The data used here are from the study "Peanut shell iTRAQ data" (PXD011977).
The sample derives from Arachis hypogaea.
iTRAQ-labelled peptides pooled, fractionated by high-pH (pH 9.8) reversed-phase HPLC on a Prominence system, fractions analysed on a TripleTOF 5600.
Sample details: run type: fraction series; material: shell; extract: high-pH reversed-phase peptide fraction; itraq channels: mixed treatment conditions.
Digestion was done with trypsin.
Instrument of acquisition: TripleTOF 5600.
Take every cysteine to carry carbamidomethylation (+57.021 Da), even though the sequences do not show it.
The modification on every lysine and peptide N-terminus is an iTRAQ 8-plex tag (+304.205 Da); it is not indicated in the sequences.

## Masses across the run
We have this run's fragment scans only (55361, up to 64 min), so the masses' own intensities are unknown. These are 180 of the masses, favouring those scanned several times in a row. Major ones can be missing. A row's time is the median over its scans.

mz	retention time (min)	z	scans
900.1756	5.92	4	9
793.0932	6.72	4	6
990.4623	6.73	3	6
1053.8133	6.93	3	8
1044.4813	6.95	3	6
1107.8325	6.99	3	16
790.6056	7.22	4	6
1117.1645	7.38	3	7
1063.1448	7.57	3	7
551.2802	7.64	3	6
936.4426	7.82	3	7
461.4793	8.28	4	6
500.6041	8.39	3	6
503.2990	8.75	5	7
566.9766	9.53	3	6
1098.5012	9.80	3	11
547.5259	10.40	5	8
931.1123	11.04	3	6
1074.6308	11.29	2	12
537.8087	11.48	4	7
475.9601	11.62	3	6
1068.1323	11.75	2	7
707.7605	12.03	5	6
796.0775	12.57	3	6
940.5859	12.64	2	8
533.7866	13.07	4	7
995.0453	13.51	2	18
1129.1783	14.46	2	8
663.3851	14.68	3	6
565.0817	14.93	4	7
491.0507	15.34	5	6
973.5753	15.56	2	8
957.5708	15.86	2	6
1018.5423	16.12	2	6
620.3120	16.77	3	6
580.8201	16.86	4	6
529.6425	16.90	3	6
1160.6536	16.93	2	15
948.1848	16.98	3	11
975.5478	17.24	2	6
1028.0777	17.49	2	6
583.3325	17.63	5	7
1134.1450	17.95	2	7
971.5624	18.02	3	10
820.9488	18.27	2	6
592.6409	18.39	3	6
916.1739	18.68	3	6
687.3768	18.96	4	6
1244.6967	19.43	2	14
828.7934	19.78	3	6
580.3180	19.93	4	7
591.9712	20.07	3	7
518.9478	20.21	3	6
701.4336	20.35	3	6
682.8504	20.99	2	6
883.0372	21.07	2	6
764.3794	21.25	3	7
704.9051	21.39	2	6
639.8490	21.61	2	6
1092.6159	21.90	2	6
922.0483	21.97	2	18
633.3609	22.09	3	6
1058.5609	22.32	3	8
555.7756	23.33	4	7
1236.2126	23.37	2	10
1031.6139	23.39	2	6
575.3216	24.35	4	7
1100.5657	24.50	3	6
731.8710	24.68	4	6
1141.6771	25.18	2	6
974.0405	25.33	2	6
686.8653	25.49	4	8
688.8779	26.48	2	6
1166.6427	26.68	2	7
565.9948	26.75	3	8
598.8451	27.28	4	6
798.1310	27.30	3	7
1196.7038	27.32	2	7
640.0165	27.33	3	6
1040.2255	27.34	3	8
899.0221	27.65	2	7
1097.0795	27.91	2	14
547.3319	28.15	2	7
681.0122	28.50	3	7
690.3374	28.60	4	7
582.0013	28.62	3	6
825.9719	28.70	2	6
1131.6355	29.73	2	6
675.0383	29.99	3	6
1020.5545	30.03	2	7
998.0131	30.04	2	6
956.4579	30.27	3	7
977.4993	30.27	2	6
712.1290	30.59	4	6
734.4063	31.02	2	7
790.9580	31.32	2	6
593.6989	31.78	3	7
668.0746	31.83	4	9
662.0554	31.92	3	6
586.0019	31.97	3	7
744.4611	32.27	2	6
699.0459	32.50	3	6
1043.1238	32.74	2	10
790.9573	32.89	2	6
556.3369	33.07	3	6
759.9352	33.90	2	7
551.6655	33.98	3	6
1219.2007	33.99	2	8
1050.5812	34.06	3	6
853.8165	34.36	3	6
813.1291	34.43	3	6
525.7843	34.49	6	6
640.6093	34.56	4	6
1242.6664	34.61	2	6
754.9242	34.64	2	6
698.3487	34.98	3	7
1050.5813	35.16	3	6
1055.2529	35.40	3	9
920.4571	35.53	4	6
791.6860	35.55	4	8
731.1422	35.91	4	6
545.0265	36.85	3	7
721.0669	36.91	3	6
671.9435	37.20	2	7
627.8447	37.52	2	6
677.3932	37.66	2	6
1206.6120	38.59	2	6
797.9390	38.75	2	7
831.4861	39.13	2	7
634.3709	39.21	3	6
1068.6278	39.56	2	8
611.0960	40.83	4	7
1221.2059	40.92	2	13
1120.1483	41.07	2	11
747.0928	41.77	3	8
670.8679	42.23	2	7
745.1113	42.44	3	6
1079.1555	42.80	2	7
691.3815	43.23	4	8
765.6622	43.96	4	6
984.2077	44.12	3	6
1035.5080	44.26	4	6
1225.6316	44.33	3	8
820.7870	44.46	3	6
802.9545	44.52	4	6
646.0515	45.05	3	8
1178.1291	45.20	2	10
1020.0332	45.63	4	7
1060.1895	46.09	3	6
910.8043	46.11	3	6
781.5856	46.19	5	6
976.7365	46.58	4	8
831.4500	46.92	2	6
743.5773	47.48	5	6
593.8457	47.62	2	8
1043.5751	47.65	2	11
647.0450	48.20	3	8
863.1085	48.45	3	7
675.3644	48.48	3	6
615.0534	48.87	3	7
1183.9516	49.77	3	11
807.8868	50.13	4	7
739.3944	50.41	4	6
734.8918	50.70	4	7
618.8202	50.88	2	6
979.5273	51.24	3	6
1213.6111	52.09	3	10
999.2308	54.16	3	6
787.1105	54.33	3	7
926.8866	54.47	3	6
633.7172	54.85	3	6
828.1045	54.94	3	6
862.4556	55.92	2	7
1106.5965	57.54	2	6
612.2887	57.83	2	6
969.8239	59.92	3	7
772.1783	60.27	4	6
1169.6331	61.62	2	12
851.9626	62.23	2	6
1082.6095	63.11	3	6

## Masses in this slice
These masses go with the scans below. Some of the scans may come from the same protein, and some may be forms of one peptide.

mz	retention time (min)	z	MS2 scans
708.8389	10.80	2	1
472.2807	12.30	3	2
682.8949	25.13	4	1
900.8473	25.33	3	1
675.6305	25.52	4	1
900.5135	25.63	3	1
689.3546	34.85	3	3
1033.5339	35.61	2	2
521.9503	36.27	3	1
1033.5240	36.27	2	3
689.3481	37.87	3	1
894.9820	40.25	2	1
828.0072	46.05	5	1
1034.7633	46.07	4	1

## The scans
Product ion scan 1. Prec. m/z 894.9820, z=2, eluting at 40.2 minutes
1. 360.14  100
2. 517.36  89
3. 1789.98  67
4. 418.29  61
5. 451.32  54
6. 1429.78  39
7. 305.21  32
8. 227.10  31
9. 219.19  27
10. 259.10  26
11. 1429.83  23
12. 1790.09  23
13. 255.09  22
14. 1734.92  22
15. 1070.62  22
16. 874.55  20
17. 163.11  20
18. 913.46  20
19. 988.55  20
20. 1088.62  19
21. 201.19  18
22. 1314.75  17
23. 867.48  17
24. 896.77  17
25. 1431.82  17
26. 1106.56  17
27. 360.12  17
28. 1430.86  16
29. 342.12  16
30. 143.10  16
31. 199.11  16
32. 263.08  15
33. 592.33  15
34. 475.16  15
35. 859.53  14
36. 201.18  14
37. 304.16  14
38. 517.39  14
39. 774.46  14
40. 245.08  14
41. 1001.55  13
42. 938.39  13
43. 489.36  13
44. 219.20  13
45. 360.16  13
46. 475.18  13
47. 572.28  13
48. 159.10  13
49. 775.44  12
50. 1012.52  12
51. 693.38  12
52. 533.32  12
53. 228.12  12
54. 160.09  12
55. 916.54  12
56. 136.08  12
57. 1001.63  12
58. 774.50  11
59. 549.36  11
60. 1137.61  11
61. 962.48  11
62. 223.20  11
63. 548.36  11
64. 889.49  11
Annotated peaks:
- 245.08: y2-H2O
- 263.08: y2
- 342.12: y3-H2O
- 360.14: y3
- 418.29: b1
- 475.16: y4
- 489.36: a2
- 517.36: b2
- 859.53: b6
- 1070.62: b9-H2O
- 1088.62: b9
- 1429.83: b12
Top hit: LVPSGTAASLLDPED
Chance of being right: 0.99
From: Amine oxidase (Ahy_B08g090339, A0A444Y056)

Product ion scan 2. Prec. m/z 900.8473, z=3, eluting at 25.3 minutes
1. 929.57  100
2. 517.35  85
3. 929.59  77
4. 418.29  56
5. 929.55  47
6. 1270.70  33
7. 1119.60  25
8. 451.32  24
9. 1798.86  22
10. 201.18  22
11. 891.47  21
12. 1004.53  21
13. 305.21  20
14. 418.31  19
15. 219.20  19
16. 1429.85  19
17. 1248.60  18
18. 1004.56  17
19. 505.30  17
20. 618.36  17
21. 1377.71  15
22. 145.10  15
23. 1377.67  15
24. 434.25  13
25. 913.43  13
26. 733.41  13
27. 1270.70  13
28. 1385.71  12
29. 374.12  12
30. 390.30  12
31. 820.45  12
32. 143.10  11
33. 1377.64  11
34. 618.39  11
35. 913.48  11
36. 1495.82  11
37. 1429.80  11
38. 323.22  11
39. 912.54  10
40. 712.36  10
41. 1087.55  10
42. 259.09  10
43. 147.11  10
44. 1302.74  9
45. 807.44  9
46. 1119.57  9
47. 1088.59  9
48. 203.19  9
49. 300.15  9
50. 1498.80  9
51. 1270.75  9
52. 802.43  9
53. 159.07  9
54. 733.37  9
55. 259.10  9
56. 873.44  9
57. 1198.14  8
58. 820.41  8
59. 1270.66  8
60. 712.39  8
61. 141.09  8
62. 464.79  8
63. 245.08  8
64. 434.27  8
Annotated peaks:
- 305.21: intact tag
- 390.30: a1
- 418.29: b1
- 517.35: b2
- 912.54: b7-H2O
- 929.57: y5
- 1270.70: y8
- 1385.71: y9
- 1429.80: b12
- 1498.80: y10
Top hit: LVPSGTAASLLDPEDPPQKR via the M+1 peak
Chance of being right: 0.90
From: Amine oxidase (Ahy_B08g090339, A0A444Y056)

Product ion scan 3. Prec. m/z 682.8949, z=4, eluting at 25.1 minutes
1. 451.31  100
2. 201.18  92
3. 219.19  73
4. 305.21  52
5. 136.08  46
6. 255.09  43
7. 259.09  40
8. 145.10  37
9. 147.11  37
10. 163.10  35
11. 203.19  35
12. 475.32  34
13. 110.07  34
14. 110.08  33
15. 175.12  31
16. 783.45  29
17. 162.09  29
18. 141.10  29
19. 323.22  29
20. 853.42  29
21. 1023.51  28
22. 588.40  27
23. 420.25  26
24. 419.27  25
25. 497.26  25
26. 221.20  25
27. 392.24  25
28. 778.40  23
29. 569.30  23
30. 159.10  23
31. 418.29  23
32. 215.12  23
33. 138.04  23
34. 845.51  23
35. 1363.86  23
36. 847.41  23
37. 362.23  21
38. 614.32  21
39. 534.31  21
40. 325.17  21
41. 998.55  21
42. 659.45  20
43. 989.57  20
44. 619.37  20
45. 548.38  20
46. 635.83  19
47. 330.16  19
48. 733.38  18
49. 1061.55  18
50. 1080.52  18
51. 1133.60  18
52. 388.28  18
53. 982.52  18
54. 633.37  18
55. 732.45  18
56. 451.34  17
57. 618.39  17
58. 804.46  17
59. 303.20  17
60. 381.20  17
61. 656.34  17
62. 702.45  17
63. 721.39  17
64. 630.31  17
Annotated peaks: no ion series assigned
Top hit: no reliable match

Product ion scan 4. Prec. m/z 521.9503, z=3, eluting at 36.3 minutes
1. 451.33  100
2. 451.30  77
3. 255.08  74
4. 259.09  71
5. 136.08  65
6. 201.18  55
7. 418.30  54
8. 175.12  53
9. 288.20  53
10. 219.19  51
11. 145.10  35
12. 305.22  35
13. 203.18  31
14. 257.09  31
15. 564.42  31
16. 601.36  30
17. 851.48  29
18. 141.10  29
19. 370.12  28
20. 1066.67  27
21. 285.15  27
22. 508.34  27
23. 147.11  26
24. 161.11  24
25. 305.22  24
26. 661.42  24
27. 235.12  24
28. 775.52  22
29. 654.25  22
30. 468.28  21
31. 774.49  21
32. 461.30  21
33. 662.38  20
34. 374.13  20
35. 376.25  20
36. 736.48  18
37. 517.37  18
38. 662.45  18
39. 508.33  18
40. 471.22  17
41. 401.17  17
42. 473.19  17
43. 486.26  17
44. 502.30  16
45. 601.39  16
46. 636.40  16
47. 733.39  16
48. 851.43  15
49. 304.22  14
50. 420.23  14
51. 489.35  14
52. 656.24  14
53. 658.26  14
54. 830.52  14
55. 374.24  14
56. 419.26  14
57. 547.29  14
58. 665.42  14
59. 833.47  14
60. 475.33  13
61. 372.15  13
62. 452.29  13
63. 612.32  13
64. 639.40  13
Annotated peaks: no ion series assigned
Top hit: unidentified

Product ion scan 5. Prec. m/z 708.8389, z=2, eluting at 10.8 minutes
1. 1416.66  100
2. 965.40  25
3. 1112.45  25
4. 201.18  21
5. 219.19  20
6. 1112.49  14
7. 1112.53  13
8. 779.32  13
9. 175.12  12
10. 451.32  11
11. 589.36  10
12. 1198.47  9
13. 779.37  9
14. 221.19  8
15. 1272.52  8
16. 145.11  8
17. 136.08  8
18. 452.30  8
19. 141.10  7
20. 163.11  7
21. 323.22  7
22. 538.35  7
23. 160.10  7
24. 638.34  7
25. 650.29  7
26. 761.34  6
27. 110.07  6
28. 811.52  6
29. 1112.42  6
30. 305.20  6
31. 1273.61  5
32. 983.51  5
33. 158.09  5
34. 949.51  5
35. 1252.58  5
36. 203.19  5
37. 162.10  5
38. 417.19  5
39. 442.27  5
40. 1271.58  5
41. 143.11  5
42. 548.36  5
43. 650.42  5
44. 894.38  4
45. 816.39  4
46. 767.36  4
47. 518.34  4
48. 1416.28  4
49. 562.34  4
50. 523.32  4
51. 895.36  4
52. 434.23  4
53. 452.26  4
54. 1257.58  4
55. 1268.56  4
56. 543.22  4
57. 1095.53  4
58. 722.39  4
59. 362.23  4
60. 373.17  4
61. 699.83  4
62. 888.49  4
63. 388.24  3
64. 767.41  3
Annotated peaks:
- 158.09: y1-NH3
- 175.12: y1
- 417.19: y3-NH3
- 523.32: b2
- 638.34: b3
- 650.29: y5
- 699.83: p-H2O++
- 761.34: y6-H2O
- 779.32: y6
- 894.38: y7
- 965.40: y8
- 1416.66: p
Top hit: FADESEQMR
Chance of being right: 0.98
From: RRM domain-containing protein (Ahy_B04g069425, A0A444ZCM0)

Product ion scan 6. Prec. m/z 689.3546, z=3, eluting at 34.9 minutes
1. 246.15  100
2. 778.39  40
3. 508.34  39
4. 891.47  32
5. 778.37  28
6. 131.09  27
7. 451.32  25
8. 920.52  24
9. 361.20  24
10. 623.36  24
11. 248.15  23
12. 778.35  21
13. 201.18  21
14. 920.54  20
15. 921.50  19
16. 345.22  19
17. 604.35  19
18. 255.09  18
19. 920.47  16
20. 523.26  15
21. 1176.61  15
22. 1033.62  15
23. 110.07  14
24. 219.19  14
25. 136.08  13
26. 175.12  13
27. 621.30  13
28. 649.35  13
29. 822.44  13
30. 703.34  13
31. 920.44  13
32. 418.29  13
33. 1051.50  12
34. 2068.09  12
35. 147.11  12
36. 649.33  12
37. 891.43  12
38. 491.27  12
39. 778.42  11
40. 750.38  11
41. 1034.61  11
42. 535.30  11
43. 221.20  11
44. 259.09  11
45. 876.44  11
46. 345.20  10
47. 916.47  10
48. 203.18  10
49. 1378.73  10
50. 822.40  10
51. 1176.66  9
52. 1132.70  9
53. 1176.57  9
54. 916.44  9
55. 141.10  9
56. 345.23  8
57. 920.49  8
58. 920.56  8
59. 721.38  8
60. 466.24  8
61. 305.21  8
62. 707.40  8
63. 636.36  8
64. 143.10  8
Annotated peaks:
- 175.12: y1
- 361.20: y2
- 491.27: b2
- 604.35: b3
- 703.34: y5
- 916.47: y7
- 920.47: b7
- 1051.50: b8
Top hit: DAISGGDMVNVNLDWR
Chance of being right: 0.90
From: EGF-like domain-containing protein (Ahy_A09g042227, A0A445BF67)

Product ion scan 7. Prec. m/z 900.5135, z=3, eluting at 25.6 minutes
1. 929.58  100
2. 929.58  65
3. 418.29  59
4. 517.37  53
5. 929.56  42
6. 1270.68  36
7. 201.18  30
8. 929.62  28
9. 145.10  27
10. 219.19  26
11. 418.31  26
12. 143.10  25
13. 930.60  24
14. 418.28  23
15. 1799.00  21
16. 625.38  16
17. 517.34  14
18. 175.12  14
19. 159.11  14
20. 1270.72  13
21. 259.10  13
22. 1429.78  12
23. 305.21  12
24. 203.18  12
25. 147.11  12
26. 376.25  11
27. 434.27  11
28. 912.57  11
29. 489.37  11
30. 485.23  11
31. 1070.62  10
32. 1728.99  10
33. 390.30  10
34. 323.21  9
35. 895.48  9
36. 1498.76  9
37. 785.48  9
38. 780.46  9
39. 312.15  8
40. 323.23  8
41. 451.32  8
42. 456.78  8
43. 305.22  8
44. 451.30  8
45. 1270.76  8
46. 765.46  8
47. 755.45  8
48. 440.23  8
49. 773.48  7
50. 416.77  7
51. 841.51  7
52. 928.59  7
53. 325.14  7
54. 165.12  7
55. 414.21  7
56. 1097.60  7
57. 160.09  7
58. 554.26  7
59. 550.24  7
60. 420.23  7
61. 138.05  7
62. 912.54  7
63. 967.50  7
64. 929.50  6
Annotated peaks:
- 175.12: y1
- 390.30: a1
- 416.77: y4++
- 418.29: b1
- 456.78: y5-NH3++
- 485.23: internal PSGTAA
- 489.37: a2
- 517.37: b2
- 841.51: b6-H2O
- 912.54: b7-H2O
- 912.57: y5-NH3
- 929.58: y5
- 1070.62: b9-H2O
- 1270.72: y8
Top hit: LVPSGTAASLLDPEDPPQKR
Chance of being right: 0.90
From: Amine oxidase (Ahy_B08g090339, A0A444Y056)

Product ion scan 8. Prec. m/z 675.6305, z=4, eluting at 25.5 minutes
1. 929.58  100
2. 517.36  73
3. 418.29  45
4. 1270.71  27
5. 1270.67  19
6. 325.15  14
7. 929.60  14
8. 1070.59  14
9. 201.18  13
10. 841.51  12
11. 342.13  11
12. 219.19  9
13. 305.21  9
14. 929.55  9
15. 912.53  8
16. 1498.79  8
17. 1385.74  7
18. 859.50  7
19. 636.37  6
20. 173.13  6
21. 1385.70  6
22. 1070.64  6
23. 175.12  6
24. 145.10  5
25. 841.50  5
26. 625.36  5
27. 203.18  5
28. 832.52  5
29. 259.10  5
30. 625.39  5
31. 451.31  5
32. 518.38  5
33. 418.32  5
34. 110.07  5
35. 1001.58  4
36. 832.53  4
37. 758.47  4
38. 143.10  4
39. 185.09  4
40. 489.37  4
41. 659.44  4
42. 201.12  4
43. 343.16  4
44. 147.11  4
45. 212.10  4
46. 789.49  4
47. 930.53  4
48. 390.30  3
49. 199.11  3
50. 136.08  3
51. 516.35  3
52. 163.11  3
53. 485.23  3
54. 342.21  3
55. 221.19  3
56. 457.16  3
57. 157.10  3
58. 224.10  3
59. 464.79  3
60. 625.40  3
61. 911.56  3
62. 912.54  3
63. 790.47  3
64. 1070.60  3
Same neutral mass as scan 7, at another charge and at about the same time. The peaks in common include scan 7's b1, b2, y1, y5 and y8.
Annotated peaks:
- 175.12: y1
- 201.12: internal SL
- 305.21: intact tag
- 343.16: internal PSGT
- 390.30: a1
- 418.29: b1
- 485.23: internal PSGTAA
- 489.37: a2
- 517.36: b2
- 758.47: b5
- 832.53: y4
- 841.51: b6-H2O
- 859.50: b6
- 912.54: b7-H2O
- 929.58: y5
- 930.53: b7
- 1001.58: b8
- 1070.60: b9-H2O
- 1270.71: y8
- 1385.74: y9
- 1498.79: y10
Top hit: LVPSGTAASLLDPEDPPQKR
Chance of being right: 0.99
From: Amine oxidase (Ahy_B08g090339, A0A444Y056)

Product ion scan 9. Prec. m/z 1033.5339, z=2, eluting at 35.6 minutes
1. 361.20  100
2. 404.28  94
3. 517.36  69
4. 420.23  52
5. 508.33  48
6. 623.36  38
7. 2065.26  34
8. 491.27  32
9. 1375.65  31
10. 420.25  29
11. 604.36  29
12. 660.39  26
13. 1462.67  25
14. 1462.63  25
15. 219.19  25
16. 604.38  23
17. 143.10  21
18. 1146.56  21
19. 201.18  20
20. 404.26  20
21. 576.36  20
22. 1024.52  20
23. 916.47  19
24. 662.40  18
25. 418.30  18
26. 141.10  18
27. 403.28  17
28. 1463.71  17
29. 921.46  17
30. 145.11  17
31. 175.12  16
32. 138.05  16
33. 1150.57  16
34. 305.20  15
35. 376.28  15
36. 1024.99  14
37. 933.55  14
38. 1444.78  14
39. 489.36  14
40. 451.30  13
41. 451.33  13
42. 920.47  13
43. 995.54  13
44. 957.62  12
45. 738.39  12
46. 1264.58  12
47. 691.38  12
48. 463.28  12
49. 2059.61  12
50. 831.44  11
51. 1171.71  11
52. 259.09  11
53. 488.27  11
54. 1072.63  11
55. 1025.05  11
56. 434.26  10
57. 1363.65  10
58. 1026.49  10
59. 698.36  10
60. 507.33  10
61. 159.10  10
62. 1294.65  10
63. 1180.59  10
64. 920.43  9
The same neutral mass as scan 6, at another charge. Recurring here: scan 6's b2, b3, b7, y1, y2 and y7.
Annotated peaks:
- 175.12: y1
- 361.20: y2
- 463.28: a2
- 491.27: b2
- 576.36: a3
- 604.36: b3
- 916.47: y7
- 920.47: b7
- 1024.52: p-H2O++
- 1024.99: p-NH3++
- 1146.56: y9
- 1150.57: b9
- 1375.65: y12
- 1462.67: y13
Top hit: DAISGGDMVNVNLDWR
Chance of being right: 0.90
From: EGF-like domain-containing protein (Ahy_A09g042227, A0A445BF67)

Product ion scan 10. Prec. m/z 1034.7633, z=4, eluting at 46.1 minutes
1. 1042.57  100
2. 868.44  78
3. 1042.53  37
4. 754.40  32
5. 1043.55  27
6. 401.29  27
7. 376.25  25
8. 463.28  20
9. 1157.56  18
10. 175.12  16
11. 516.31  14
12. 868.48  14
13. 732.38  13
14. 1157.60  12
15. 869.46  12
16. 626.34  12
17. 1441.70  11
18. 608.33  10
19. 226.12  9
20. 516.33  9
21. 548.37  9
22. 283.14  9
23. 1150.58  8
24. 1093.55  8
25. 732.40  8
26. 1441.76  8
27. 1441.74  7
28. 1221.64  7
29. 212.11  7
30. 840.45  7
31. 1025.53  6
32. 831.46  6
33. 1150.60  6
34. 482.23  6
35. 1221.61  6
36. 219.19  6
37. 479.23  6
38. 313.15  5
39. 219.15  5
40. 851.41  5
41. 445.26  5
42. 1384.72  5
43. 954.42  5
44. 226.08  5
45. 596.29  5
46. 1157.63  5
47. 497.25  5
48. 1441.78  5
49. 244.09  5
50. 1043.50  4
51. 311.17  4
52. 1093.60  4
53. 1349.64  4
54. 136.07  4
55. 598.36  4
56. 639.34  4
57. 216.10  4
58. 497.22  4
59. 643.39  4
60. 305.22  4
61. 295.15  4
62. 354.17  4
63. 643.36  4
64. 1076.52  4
Annotated peaks:
- 136.07: immonium Y
- 175.12: y1
- 216.10: internal TN
- 226.08: internal NE-H2O
- 244.09: internal NE
- 283.14: internal PQG
- 313.15: internal PTN
- 354.17: internal PQGA
- 376.25: b1
- 401.29: y3
- 445.26: b2-H2O
- 463.28: b2
- 482.23: internal PQGAQ
- 516.31: y4
- 598.36: a3
- 608.33: b3-H2O
- 626.34: b3
- 732.38: y6
- 754.40: b4
- 831.46: y7
- 840.45: a5
- 851.41: b5-NH3
- 868.44: b5
- 1025.53: y9-NH3
- 1042.57: y9
- 1076.52: b7-NH3
- 1093.55: b7
- 1150.58: b8
- 1157.60: y10
- 1221.61: b9
- 1384.72: y12
- 1441.74: y13
Top hit: ASYQNPQGAQNENDPTNTTIFVGNLDPNVTDDLLR
Chance of being right: 0.99
From: RRM domain-containing protein (Ahy_B04g069425, A0A444ZCM0)

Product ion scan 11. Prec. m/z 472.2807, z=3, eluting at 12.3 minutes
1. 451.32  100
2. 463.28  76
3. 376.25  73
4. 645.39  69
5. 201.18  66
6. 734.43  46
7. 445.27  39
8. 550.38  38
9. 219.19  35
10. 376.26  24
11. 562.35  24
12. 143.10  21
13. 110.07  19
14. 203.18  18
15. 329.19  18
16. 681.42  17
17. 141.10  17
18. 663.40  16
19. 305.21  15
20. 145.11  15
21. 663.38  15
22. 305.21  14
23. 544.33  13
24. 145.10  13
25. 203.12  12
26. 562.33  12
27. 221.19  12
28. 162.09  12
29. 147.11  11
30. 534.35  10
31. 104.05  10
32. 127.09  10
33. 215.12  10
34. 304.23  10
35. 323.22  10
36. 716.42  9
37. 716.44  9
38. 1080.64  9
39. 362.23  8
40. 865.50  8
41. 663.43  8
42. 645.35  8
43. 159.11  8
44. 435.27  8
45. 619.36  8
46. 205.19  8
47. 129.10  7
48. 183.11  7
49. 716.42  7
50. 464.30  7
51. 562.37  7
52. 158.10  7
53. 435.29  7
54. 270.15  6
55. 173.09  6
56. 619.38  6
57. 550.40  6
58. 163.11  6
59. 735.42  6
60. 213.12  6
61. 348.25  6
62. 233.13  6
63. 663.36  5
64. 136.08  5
Annotated peaks:
- 104.05: immonium M
- 145.10: internal TA-CO
- 173.09: internal TA
- 305.21: intact tag
- 376.25: b1
- 435.29: a2
- 445.27: b2-H2O
- 451.32: y1
- 463.28: b2
- 534.35: a3
- 544.33: b3-H2O
- 550.38: y2
- 562.35: b3
- 645.39: b4-H2O
- 663.40: b4
- 681.42: y3
- 716.42: b5-H2O
- 734.43: b5
Top hit: ASVTAMVK
Chance of being right: 0.99
From: Amine oxidase (Ahy_B08g090339, A0A444Y056)

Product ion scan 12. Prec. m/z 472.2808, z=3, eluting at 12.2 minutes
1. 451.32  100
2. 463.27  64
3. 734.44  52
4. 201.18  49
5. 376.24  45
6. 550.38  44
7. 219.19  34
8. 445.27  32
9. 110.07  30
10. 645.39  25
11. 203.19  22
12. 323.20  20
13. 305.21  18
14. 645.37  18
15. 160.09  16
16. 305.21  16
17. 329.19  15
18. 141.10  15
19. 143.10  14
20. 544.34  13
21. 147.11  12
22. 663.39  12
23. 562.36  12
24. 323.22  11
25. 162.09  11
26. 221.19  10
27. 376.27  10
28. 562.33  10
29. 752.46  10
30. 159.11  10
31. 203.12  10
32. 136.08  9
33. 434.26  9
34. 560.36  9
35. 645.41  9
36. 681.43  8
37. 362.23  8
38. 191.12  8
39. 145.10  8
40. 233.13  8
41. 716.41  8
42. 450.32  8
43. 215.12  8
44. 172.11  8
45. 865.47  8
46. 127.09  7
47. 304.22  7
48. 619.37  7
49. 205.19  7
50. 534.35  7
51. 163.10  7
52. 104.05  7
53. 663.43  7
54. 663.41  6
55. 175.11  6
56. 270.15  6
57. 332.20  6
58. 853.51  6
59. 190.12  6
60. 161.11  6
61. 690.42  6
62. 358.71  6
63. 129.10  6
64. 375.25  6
The same precursor as scan 11 and at about the same time. Shared peaks include scan 11's b1, b2, b3, b4, b5, y1, y2 and y3.
Annotated peaks:
- 104.05: immonium M
- 305.21: intact tag
- 376.24: b1
- 445.27: b2-H2O
- 451.32: y1
- 463.27: b2
- 534.35: a3
- 544.34: b3-H2O
- 550.38: y2
- 562.36: b3
- 645.39: b4-H2O
- 663.39: b4
- 681.43: y3
- 716.41: b5-H2O
- 734.44: b5
- 752.46: y4
- 853.51: y5
- 865.47: b6
Top hit: ASVTAMVK
Chance of being right: 0.99
From: Amine oxidase (Ahy_B08g090339, A0A444Y056)

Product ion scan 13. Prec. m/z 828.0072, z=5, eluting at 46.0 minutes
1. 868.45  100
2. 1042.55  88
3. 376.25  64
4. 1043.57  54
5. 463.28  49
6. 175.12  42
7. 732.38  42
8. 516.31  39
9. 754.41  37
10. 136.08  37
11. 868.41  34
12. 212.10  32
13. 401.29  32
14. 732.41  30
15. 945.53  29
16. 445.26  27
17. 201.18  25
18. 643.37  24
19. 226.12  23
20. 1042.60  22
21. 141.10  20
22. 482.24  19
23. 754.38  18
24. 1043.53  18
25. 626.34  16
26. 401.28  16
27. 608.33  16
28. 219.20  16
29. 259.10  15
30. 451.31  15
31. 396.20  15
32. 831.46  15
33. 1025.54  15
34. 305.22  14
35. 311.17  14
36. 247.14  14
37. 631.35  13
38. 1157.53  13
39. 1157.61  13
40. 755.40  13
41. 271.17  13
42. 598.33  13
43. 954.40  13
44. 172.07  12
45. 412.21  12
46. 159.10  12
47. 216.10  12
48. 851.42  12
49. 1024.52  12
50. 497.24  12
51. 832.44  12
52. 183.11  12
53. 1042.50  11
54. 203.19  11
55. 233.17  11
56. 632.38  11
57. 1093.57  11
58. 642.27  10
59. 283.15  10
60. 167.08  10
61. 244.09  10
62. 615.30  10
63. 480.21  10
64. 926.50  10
Same neutral mass as scan 10, in a different charge state and at about the same time. The peaks in common include that scan's b5, b7, y1, y3, y4, y6, y7 and y9.
Annotated peaks:
- 136.08: immonium Y
- 172.07: internal GN
- 175.12: y1
- 212.10: internal NP
- 216.10: internal TN
- 226.12: internal PQ
- 244.09: internal NE
- 247.14: internal FV
- 271.17: y2-NH3
- 311.17: internal PNV
- 376.25: b1
- 401.29: y3
- 445.26: b2-H2O
- 463.28: b2
- 482.24: internal PQGAQ
- 516.31: y4
- 608.33: b3-H2O
- 626.34: b3
- 631.35: y5
- 642.27: internal PNVTDD
- 732.38: y6
- 754.41: b4
- 831.46: y7
- 851.42: b5-NH3
- 868.45: b5
- 1024.52: y9-H2O
- 1025.54: y9-NH3
- 1042.55: y9
- 1093.57: b7
Top hit: ASYQNPQGAQNENDPTNTTIFVGNLDPNVTDDLLR
Chance of being right: 0.90
From: RRM domain-containing protein (Ahy_B04g069425, A0A444ZCM0)

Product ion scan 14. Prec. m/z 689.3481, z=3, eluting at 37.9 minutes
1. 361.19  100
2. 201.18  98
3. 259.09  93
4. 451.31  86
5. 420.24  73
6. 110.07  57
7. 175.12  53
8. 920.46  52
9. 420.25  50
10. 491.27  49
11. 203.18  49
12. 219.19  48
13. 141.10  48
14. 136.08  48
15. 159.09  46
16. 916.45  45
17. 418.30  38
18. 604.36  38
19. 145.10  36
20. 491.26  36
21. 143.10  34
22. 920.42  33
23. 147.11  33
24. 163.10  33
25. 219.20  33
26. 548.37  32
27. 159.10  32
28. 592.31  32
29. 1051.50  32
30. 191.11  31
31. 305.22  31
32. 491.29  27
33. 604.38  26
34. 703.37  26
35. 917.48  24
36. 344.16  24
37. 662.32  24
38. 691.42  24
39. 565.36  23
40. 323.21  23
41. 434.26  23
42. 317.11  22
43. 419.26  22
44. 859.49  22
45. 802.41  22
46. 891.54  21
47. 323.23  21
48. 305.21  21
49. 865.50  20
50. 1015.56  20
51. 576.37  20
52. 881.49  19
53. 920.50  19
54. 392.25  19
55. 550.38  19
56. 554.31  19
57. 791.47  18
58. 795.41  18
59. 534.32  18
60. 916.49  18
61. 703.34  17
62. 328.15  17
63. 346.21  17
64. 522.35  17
The same precursor as scan 6, but 3 min later. Recurring here: scan 6's b2, b3, b7, b8, y1, y2, y5 and y7.
Annotated peaks:
- 159.09: immonium W
- 175.12: y1
- 361.19: y2
- 392.25: a1
- 420.24: b1
- 491.27: b2
- 576.37: a3
- 604.36: b3
- 703.34: y5
- 802.41: y6
- 916.45: y7
- 920.46: b7
- 1051.50: b8
Top hit: DAISGGDMVNVNLDWR
Chance of being right: 0.99
From: EGF-like domain-containing protein (Ahy_A09g042227, A0A445BF67)

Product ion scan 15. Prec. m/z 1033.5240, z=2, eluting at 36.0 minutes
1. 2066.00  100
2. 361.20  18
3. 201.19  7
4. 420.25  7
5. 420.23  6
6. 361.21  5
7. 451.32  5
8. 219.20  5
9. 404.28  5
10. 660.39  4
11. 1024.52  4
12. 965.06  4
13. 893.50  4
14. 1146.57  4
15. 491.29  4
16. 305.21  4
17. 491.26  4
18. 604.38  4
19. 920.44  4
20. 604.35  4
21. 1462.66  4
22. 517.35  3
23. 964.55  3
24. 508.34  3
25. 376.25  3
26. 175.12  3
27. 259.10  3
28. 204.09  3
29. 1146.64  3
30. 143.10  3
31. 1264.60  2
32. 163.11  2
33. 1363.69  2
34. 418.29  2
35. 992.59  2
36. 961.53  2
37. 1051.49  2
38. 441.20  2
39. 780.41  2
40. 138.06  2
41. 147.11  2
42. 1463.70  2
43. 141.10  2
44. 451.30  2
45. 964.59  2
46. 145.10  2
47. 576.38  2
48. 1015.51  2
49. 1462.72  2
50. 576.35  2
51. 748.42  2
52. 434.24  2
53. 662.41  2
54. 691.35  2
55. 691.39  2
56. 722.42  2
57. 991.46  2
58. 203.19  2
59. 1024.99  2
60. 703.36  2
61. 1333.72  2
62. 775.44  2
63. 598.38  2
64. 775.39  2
Same neutral mass as scan 6, in a different charge state. Shared peaks include scan 6's b3, b8, y1, y2 and y5.
Annotated peaks:
- 175.12: y1
- 305.21: intact tag
- 361.20: y2
- 420.23: b1
- 576.35: a3
- 604.35: b3
- 691.39: b4
- 703.36: y5
- 748.42: b5
- 920.44: b7
- 1015.51: y8
- 1024.52: p-H2O++
- 1024.99: p-NH3++
- 1051.49: b8
- 1146.57: y9
- 1264.60: b10
- 1363.69: b11
- 1462.66: y13
- 2066.00: p
Top hit: DAISGGDMVNVNLDWR
Chance of being right: 0.99
From: EGF-like domain-containing protein (Ahy_A09g042227, A0A445BF67)

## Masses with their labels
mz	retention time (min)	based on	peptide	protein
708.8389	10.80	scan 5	FADESEQMR	RRM domain-containing protein (A0A444ZCM0)
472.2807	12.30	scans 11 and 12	ASVTAMVK	Amine oxidase (A0A444Y056)
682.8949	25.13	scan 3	unknown	-
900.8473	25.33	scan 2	LVPSGTAASLLDPEDPPQKR via the M+1 peak	Amine oxidase (A0A444Y056)
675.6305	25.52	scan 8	LVPSGTAASLLDPEDPPQKR	Amine oxidase (A0A444Y056)
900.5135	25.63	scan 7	LVPSGTAASLLDPEDPPQKR	Amine oxidase (A0A444Y056)
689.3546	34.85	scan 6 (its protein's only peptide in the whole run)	DAISGGDMVNVNLDWR	EGF-like domain-containing protein (A0A445BF67) (rests on one peptide)
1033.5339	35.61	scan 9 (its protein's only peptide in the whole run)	DAISGGDMVNVNLDWR	EGF-like domain-containing protein (A0A445BF67) (rests on one peptide)
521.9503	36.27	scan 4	unknown	-
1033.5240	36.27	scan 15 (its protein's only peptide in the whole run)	DAISGGDMVNVNLDWR	EGF-like domain-containing protein (A0A445BF67) (rests on one peptide)
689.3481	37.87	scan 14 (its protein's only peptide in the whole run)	DAISGGDMVNVNLDWR	EGF-like domain-containing protein (A0A445BF67) (rests on one peptide)
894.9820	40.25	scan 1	LVPSGTAASLLDPED	Amine oxidase (A0A444Y056)
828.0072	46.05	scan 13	ASYQNPQGAQNENDPTNTTIFVGNLDPNVTDDLLR	RRM domain-containing protein (A0A444ZCM0)
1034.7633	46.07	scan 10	ASYQNPQGAQNENDPTNTTIFVGNLDPNVTDDLLR	RRM domain-containing protein (A0A444ZCM0)

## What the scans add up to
- Scans 1, 2, 7, 8, 11 and 12: 3 peptides of Amine oxidase (Ahy_B08g090339, A0A444Y056). These scans cover residues 141-148 and 609-628 of its 737 residues.
- Scans 5, 10 and 13: 2 peptides of RRM domain-containing protein (Ahy_B04g069425, A0A444ZCM0). These scans cover residues 215-223 and 280-314 of its 437 residues.